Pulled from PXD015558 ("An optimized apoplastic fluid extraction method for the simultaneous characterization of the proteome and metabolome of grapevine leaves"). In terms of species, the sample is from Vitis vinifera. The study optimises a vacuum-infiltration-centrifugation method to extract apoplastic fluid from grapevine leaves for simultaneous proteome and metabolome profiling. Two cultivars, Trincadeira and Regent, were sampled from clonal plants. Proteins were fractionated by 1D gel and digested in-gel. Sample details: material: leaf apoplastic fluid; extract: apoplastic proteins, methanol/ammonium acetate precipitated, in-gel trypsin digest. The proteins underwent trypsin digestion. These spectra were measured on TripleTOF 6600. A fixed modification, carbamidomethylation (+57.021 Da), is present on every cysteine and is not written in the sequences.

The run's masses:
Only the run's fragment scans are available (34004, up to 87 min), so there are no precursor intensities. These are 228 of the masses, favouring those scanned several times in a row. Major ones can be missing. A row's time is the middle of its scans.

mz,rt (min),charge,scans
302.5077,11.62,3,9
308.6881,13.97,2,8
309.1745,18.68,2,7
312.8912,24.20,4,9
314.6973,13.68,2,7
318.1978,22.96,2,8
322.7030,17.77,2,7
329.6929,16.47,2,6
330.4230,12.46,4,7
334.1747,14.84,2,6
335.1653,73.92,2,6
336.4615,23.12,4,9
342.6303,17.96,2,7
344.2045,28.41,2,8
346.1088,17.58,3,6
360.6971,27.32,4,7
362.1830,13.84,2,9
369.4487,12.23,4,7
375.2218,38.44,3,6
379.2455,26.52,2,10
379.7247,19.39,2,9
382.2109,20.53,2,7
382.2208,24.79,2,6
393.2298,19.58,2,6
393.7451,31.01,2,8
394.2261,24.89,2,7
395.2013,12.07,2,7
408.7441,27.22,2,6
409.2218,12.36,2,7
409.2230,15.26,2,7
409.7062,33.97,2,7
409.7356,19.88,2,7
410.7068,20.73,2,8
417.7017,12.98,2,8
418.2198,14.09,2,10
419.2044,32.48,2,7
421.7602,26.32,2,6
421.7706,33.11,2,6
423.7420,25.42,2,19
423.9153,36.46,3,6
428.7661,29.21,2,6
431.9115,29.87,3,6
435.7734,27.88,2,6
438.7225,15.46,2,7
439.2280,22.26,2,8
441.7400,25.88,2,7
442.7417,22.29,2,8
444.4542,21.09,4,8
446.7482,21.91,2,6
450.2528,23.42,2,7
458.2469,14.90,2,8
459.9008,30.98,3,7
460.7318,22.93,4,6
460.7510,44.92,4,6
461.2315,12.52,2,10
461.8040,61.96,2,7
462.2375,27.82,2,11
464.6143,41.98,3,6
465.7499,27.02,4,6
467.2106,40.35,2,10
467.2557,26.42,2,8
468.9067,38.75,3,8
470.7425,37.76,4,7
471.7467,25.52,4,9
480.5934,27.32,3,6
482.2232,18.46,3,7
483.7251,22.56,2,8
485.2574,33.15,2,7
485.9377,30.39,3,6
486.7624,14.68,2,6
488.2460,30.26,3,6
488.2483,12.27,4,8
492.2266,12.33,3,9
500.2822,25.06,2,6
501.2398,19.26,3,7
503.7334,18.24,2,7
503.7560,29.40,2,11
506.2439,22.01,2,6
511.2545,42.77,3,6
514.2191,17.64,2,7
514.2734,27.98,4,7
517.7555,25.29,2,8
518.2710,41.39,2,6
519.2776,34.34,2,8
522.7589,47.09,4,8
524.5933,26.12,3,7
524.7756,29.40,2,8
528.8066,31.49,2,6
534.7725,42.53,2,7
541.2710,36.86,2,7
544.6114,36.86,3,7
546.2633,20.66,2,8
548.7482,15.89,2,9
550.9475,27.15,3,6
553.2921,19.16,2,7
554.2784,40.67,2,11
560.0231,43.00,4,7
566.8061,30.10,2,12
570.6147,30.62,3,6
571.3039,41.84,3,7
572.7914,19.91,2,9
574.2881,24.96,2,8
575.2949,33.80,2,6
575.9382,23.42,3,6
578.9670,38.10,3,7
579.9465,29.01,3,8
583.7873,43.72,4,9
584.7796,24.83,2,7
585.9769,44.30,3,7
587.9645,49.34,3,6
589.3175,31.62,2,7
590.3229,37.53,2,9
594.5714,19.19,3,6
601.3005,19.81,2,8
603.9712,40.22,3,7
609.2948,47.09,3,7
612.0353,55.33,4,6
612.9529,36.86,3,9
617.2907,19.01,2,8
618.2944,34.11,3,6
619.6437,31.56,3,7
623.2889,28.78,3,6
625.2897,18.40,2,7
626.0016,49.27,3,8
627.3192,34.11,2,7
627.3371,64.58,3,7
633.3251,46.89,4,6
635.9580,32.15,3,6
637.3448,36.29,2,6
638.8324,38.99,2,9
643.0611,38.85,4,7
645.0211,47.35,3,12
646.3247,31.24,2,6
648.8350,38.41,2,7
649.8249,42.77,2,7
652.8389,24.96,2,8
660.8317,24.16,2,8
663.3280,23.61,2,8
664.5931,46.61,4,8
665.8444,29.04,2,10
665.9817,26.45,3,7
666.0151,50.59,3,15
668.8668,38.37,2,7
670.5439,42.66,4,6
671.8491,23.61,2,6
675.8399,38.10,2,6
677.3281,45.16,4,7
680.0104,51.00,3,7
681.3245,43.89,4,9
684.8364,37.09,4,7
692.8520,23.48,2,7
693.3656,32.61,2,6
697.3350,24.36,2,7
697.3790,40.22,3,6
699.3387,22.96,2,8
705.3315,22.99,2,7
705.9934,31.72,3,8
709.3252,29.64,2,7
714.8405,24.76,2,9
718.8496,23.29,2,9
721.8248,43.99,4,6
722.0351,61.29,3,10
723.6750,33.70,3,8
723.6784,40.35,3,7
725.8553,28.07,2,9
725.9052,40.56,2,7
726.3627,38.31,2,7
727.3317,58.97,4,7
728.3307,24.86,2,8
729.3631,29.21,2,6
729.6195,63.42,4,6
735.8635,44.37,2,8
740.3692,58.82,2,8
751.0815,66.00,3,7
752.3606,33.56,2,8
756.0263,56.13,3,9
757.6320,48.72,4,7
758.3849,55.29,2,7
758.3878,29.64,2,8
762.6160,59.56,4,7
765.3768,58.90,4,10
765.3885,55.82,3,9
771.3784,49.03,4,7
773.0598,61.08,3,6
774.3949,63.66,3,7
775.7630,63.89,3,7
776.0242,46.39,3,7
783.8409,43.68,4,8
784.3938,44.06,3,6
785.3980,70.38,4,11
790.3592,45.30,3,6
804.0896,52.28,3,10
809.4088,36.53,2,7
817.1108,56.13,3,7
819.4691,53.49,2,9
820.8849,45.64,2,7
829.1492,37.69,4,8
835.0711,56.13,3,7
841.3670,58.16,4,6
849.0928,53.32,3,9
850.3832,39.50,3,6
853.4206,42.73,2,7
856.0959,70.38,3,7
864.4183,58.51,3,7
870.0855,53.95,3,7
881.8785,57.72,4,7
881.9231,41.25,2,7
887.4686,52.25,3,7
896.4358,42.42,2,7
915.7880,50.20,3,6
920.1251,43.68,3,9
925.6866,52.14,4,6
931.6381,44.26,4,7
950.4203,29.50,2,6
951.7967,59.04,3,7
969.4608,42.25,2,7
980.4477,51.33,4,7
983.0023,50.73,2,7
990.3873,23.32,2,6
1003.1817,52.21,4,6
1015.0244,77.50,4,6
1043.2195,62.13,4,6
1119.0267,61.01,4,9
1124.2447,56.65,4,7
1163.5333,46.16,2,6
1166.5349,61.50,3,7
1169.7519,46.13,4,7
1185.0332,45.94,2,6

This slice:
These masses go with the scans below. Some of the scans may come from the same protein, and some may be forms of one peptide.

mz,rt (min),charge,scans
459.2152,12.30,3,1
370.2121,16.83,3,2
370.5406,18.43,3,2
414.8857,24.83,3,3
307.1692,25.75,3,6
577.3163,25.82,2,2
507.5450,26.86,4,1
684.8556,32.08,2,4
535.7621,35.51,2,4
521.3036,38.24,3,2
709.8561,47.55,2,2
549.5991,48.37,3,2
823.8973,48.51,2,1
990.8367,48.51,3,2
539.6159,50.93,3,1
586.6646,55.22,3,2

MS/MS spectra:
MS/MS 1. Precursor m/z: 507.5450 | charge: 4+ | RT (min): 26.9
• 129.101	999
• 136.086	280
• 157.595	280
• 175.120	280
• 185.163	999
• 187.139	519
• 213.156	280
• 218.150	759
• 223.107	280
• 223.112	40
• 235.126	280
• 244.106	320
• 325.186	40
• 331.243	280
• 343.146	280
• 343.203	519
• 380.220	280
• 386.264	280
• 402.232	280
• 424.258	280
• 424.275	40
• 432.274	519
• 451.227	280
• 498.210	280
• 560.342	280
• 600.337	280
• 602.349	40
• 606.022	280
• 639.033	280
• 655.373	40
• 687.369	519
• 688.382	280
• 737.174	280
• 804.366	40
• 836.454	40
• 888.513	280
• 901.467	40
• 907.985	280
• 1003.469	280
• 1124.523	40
Fragment matches: 129.101: y(1)-H2O | 185.163: a(2) | 218.150: y(2) | 432.274: y(4) | 687.369: y(13)(2+) | 213.156: b(2) | 331.243: y(3) | 560.342: y(5) | 688.382: y(6) | 888.513: y(8) | 907.985: y(17)(2+)
Candidate sequences:
1. IVDKVVGANKDSLQQTIAK, probability 90%

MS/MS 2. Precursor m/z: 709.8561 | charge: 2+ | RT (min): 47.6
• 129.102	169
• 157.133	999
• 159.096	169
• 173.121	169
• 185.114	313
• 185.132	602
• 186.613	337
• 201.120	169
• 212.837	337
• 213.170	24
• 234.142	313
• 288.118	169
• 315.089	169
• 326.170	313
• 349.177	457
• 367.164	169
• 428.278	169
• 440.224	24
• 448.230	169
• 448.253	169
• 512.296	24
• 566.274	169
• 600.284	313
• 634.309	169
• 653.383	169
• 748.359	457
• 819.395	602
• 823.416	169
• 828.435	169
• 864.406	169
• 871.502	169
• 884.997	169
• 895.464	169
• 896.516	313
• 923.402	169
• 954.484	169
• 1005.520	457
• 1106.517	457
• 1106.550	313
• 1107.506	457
Fragment matches: 157.133: a(2) | 185.132: b(2) | 819.395: y(7) | 349.177: y(3) | 748.359: y(6) | 1106.517: y(9) | 1107.506: y(9) iso1 | 234.142: y(2) | 129.102: y(1)-H2O | 448.230: y(4) | 634.309: y(5)
Candidate sequences:
1. ALQTWANWVDSK, probability 99%

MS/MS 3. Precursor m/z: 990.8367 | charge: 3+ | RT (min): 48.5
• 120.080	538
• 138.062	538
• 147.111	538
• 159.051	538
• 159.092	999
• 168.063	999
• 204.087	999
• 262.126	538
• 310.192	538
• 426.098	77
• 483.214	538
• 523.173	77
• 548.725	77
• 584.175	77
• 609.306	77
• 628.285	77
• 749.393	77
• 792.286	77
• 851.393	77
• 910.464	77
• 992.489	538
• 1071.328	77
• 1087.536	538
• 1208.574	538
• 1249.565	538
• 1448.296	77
Fragment matches: no assignments
Candidate sequences: unknown

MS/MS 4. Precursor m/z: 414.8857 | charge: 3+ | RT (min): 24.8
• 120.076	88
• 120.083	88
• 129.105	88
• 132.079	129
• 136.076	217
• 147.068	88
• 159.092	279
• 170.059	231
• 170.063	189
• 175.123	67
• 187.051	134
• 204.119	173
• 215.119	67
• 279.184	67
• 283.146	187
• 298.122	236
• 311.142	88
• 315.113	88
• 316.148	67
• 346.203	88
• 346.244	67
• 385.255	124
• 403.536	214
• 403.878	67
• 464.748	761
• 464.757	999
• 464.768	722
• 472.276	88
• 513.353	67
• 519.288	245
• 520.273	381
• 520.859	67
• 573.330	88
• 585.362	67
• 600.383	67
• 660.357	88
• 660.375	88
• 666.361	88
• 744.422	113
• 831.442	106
Fragment matches: 464.757: y(8)(2+) | 520.273: y(9)-NH3(2+) | 159.092: imm. W | 298.122: b(2)-NH3 | 385.255: y(3) | 744.422: y(6) | 831.442: y(7) | 175.123: y(1) | 513.353: y(4)
Candidate sequences:
1. WQPSACKLPR, probability 99%

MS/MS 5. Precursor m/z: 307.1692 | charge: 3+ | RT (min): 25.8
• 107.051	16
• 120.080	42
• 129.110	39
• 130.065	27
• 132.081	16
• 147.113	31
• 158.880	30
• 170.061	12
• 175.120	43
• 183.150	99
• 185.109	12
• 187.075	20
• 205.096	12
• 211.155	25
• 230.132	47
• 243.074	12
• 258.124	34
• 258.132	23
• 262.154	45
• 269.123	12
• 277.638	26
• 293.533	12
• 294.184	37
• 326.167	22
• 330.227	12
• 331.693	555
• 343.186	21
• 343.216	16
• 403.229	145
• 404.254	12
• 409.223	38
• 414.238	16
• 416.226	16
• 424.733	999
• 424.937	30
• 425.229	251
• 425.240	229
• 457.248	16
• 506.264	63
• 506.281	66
Fragment matches: 424.733: y(6)(2+) | 331.693: y(5)(2+) | 425.229: y(6)(2+) iso1 | 425.240: y(6)(2+) iso1 | 506.264: y(4) | 230.132: a(2) | 262.154: y(2) | 175.120: y(1) | 120.080: imm. F | 409.223: y(3) | 258.124: b(2) | 343.186: internal-WR | 416.226: y(6)-NH3(2+)
Candidate sequences:
1. AWRPFSR, probability 99%

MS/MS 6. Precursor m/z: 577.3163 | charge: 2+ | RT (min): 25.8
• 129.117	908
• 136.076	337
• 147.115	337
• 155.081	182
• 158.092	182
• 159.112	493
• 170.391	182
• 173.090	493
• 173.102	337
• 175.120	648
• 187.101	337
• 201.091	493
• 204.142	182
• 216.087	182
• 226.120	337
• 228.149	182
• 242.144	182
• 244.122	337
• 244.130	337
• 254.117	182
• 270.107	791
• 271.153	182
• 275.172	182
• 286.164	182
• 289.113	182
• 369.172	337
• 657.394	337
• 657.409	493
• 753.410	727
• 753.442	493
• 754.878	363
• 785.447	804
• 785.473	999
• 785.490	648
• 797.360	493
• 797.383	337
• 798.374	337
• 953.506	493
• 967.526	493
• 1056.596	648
Fragment matches: 785.473: y(8) | 129.117: imm. R | 270.107: b(3) | 175.120: y(1) | 1056.596: y(11) | 657.409: y(6) | 369.172: b(4) | 155.081: b(2) | 158.092: y(1)-NH3
Candidate sequences:
1. PGDVGAQAVAIR, probability 90%

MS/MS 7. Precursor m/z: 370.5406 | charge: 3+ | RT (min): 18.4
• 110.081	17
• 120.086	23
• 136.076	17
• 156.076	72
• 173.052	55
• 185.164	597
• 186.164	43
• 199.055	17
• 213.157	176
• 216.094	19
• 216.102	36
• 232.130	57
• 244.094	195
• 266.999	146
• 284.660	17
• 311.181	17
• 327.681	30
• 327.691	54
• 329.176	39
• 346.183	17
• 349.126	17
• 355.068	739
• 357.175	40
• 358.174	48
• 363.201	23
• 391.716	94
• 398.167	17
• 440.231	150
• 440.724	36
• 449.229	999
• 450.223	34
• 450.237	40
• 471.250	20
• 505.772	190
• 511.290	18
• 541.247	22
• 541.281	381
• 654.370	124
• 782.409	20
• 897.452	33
Fragment matches: 449.229: y(9)(2+) | 185.164: a(2) | 541.281: y(5) | 244.094: internal-N(deam)GA | 505.772: y(10)(2+) | 213.157: b(2) | 440.231: y(4) | 654.370: y(6) | 391.716: y(8)(2+) | 173.052: internal-N(deam)G | 327.691: y(6)(2+) | 186.164: a(2) iso1 | 357.175: internal-IN(deam)GA | 440.724: y(9)-NH3(2+) | 897.452: y(9) | 363.201: y(7)(2+) | 782.409: y(8)
Candidate sequences:
1. VIN(deam)GAITAHGR, probability 99%

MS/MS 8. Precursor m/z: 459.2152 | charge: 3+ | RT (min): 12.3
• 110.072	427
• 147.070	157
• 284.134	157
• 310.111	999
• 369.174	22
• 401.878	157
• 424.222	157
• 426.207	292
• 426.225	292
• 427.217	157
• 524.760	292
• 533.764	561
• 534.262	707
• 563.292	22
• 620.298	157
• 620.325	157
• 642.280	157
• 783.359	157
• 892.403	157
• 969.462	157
Fragment matches: 310.111: b(3) | 534.262: y(10)(2+) iso1 | 533.764: y(10)(2+) | 110.072: imm. H | 426.225: y(4) | 524.760: y(10)-H2O(2+) | 620.298: y(6) | 783.359: y(7) | 969.462: y(9) | 563.292: y(5)
Candidate sequences:
1. DGHPSVYGHGGHR, probability 99%

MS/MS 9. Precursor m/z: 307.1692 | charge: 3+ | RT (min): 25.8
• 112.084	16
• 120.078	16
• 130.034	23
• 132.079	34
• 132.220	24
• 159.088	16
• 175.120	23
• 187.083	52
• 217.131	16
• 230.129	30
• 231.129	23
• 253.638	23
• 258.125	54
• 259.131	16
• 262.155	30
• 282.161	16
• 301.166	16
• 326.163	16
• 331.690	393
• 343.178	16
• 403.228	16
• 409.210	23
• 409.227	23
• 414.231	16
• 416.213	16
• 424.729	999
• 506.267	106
Same precursor as scan 5 and at about the same time. Shared peaks include that scan's b(2), y(1), y(2), y(3), y(4), y(5)(2+) and y(6)(2+).
Fragment matches: 424.729: y(6)(2+) | 331.690: y(5)(2+) | 506.267: y(4) | 258.125: b(2) | 230.129: a(2) | 262.155: y(2) | 175.120: y(1) | 253.638: y(4)(2+) | 409.227: y(3) | 112.084: imm. R-NH3 | 120.078: imm. F | 259.131: b(2) iso1 | 301.166: prec-H2O(3+) | 414.231: b(3) | 416.213: y(6)-NH3(2+)
Candidate sequences:
1. AWRPFSR, probability 99%

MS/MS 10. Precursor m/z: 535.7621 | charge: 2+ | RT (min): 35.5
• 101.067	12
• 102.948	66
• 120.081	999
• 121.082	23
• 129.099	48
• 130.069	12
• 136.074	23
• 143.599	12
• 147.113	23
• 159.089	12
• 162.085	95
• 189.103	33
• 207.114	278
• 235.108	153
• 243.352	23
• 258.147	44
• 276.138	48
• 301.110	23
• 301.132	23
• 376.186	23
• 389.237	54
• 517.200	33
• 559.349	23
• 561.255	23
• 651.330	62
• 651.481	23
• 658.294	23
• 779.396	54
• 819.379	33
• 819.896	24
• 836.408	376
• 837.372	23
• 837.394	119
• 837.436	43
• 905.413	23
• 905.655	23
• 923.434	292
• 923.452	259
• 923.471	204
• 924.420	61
Fragment matches: 120.081: imm. F | 836.408: y(7) | 207.114: a(2) | 923.452: y(8) | 235.108: b(2) | 651.330: y(5) | 924.420: b(8) | 389.237: y(3) | 779.396: y(6) | 129.099: y(1)-H2O | 258.147: y(2)-H2O | 517.200: b(5)-H2O | 819.379: y(7)-NH3 | 121.082: imm. F iso1 | 147.113: y(1) | 301.110: internal-GQD | 376.186: internal-DFL | 905.413: y(8)-H2O
Candidate sequences:
1. FSGQDFLEK, probability 95%

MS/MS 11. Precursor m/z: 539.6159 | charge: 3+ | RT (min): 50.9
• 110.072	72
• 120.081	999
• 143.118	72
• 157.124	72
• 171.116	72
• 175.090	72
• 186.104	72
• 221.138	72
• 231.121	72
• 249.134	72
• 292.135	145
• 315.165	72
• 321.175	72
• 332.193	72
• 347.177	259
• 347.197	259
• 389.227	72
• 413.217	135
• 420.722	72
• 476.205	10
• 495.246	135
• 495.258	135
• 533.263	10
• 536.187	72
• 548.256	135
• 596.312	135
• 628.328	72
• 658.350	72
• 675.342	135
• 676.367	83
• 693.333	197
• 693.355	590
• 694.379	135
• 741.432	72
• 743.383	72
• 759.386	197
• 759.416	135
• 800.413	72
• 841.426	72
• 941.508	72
Fragment matches: 120.081: imm. F | 693.355: y(6) | 347.177: y(6)(2+) | 495.258: y(4) | 596.312: y(5) | 675.342: y(6)-H2O | 759.416: b(8)-H2O | 676.367: b(7) | 143.118: a(2) | 171.116: b(2) | 315.165: y(3)-NH3 | 332.193: y(3) | 420.722: y(7)(2+) | 658.350: b(7)-H2O | 743.383: y(14)-H2O(2+) | 941.508: y(8)
Candidate sequences:
1. IGGLSTFTFPTYNAK, probability 99%

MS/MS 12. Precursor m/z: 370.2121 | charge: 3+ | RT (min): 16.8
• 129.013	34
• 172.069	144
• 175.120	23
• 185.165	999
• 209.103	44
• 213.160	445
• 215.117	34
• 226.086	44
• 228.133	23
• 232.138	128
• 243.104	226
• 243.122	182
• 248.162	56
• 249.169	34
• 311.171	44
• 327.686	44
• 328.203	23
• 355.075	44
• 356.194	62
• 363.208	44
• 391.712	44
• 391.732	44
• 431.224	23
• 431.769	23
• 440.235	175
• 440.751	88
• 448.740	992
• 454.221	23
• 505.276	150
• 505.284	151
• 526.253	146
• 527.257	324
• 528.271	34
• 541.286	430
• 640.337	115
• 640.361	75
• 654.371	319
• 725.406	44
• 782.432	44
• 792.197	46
Against scan 7, this peptide measures about 0.99 Da lighter. The peaks in common include that scan's b(2), y(4), y(5), y(6), y(6)(2+), y(7)(2+) and y(8)(2+). Moved by the same mass, divided by the ion's charge: that scan's y(9)(2+) to 448.740, y(10)(2+) to 505.284.
Fragment matches: 185.165: a(2) | 448.740: y(9)(2+) | 213.160: b(2) | 541.286: y(5) | 654.371: y(6) | 440.235: y(4) | 505.284: y(10)(2+) | 172.069: internal-NG | 232.138: y(2) | 356.194: internal-INGA | 209.103: internal-AH | 327.686: y(6)(2+) | 363.208: y(7)(2+) | 391.712: y(8)(2+) | 725.406: y(7) | 782.432: y(8) | 215.117: y(2)-NH3 | 175.120: y(1) | 228.133: internal-IN
Candidate sequences:
1. VINGAITAHGR, probability 99%

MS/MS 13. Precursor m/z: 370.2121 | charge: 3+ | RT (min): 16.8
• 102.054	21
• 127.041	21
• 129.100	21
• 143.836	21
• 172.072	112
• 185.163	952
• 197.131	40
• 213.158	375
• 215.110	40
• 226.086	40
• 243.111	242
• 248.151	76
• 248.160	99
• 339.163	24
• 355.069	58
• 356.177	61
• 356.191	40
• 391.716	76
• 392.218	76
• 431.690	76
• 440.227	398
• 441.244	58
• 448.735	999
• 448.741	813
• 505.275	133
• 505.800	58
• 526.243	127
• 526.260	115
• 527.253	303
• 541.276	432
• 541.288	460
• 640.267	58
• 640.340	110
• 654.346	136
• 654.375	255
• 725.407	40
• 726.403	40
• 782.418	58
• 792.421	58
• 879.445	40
The same precursor as scan 12 and at about the same time. The peaks in common include that scan's y(4), y(5), y(6), y(7), y(8), y(8)(2+), y(9)(2+) and y(10)(2+).
Fragment matches: 185.163: a(2) | 448.741: y(9)(2+) | 541.288: y(5) | 440.227: y(4) | 213.158: b(2) | 654.375: y(6) | 243.111: internal-NGA | 505.275: y(10)(2+) | 172.072: internal-NG | 391.716: y(8)(2+) | 392.218: y(8)(2+) iso1 | 782.418: y(8) | 215.110: y(2)-NH3 | 356.191: internal-INGA | 725.407: y(7) | 879.445: y(9)-NH3
Candidate sequences:
1. VINGAITAHGR, probability 99%

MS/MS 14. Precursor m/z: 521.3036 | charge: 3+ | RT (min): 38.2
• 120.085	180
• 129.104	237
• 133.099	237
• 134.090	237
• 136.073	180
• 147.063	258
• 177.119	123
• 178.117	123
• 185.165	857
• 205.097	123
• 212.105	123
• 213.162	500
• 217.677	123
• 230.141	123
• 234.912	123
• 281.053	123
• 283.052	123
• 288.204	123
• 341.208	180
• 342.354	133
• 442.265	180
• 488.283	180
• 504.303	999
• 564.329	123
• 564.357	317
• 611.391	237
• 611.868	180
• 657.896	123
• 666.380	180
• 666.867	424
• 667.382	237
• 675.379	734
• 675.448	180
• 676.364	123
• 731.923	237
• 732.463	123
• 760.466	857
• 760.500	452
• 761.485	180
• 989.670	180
Fragment matches: 185.165: a(2) | 760.466: y(6) | 675.379: y(11)(2+) | 213.162: b(2) | 666.867: y(11)-NH3(2+) | 564.357: y(4) | 731.923: y(12)(2+) | 136.073: imm. Y | 341.208: b(3) | 442.265: b(4) | 488.283: y(12)(3+) | 666.380: y(11)-H2O(2+) | 288.204: y(2)
Candidate sequences:
1. VLQTMTKPVYLLR, probability 75%

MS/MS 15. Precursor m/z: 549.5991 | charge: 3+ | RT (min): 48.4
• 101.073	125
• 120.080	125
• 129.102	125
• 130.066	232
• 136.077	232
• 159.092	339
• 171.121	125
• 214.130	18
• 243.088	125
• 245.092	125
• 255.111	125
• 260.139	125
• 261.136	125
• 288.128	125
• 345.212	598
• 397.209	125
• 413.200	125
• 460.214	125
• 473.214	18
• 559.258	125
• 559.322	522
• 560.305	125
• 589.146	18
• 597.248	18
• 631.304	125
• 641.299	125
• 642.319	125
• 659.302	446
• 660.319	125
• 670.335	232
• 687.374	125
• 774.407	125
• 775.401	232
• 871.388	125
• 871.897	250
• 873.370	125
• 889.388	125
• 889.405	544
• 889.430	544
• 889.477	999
Fragment matches: 345.212: y(3) | 889.430: y(8) | 559.322: y(5) | 659.302: b(5) | 159.092: imm. W | 670.335: y(6)-NH3 | 101.073: imm. Q | 129.102: y(1)-H2O | 260.139: a(2) | 288.128: b(2) | 413.200: internal-VDPT | 631.304: a(5) | 641.299: b(5)-H2O | 687.374: y(6) | 774.407: y(7) | 871.388: y(8)-H2O | 873.370: b(7) | 473.214: b(4)
Candidate sequences:
1. TWANWVDSQVDPTK, probability 99%

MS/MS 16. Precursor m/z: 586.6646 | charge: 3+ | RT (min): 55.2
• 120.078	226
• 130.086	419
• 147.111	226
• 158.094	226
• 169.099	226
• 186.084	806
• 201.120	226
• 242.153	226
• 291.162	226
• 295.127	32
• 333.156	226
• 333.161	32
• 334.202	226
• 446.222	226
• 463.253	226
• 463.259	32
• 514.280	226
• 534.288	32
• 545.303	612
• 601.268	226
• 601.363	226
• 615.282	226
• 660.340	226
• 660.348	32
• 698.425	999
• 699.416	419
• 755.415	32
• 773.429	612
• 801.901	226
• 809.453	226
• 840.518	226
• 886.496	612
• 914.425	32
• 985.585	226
Fragment matches: 698.425: y(7) | 186.084: b(2) | 545.303: b(5) | 773.429: b(7) | 886.496: y(9) | 130.086: y(1)-NH3 | 120.078: imm. F | 147.111: y(1) | 158.094: a(2) | 333.156: b(3) | 601.363: y(6) | 660.340: b(6) | 985.585: y(10) | 755.415: b(7)-H2O
Candidate sequences:
1. NAFLVDIVSTPNGAVLK, probability 99%

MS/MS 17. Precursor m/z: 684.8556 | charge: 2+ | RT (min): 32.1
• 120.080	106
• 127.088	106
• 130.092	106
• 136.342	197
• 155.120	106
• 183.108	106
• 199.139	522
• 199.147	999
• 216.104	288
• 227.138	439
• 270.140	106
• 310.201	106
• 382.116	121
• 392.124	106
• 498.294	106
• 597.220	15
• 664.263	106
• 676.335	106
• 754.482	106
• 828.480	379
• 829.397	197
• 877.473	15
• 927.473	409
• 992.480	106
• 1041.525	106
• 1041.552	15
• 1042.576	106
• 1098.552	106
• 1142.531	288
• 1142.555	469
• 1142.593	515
Fragment matches: no assignments
Candidate sequences: none found

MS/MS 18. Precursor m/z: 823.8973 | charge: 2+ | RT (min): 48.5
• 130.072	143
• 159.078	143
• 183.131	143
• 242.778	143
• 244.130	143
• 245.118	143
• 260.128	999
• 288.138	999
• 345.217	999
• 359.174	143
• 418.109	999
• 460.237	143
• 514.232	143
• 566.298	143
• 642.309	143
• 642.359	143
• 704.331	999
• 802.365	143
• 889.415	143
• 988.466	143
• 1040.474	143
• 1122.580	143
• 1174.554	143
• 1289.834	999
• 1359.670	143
Fragment matches: 288.138: b(2) | 345.217: y(3) | 359.174: b(3) | 460.237: y(4) | 889.415: y(8) | 988.466: y(9) | 1174.554: y(10) | 1359.670: y(12)
Candidate sequences:
1. TWANWVDSQVDPTK, probability 99%

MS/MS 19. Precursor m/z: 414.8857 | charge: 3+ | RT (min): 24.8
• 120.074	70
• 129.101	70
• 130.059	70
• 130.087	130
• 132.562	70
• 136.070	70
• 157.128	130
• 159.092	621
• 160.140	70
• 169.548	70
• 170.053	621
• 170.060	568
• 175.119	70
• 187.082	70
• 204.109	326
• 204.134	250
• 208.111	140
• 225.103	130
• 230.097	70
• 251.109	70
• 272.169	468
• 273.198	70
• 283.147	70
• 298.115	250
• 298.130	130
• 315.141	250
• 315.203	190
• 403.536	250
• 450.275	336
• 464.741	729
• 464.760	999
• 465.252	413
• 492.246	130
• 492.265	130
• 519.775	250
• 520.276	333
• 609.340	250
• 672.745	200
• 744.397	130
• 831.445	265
Same precursor as scan 4 and at about the same time. Shared peaks include scan 4's y(1), y(7) and y(8)(2+).
Fragment matches: 464.760: y(8)(2+) | 159.092: imm. W | 272.169: y(2) | 520.276: y(9)-NH3(2+) | 831.445: y(7) | 298.115: b(2)-NH3 | 315.141: b(2) | 519.775: y(9)-H2O(2+) | 744.397: y(6) | 175.119: y(1)
Candidate sequences:
1. WQPSACKLPR, probability 99%

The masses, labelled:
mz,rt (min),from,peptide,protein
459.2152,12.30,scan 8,DGHPSVYGHGGHR,Trichome birefringence-like N-terminal domain-containing protein (A0ABY9CUE3)
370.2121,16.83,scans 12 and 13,VINGAITAHGR,Pectinesterase (A0ABY9BQ60)
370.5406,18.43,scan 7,VIN(deam)GAITAHGR,Pectinesterase (A0ABY9BQ60)
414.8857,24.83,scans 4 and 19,WQPSACKLPR,Trichome birefringence-like N-terminal domain-containing protein (A0ABY9CUE3)
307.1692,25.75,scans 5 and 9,AWRPFSR,Pectinesterase (A0ABY9BQ60)
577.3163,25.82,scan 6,PGDVGAQAVAIR,Pectinesterase (A0ABY9BQ60)
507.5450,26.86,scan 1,IVDKVVGANKDSLQQTIAK,Trxh1
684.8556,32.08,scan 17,no label,-
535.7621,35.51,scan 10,FSGQDFLEK,Trichome birefringence-like N-terminal domain-containing protein (A0ABY9CUE3)
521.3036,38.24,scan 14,VLQTMTKPVYLLR (uncertain),"Trichome birefringence-like N-terminal domain-containing protein (A0ABY9CUE3), if the peptide is right"
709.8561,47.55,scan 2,ALQTWANWVDSK,a variant or close relative of Trichome birefringence-like N-terminal domain-containing protein (A0ABY9CUE3)
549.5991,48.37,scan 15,TWANWVDSQVDPTK,Trichome birefringence-like N-terminal domain-containing protein (A0ABY9CUE3)
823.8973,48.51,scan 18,TWANWVDSQVDPTK,Trichome birefringence-like N-terminal domain-containing protein (A0ABY9CUE3)
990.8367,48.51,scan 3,no label,-
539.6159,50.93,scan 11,IGGLSTFTFPTYNAK,Trichome birefringence-like N-terminal domain-containing protein (A0ABY9CUE3)
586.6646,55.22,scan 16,NAFLVDIVSTPNGAVLK,Trichome birefringence-like N-terminal domain-containing protein (A0ABY9CUE3)

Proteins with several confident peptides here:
- Scans 2, 4, 8, 10, 11, 15, 16, 18 and 19: 7 peptides of Trichome birefringence-like N-terminal domain-containing protein (VitviT2T_017506, A0ABY9CUE3) or of its close relatives. Scan 14 may belong here too.
- Scans 5, 6, 7, 9, 12 and 13: 3 peptides of Pectinesterase (VitviT2T_004276, A0ABY9BQ60). These scans cover residues 199-210, 277-287 and 314-320 of its 397 residues.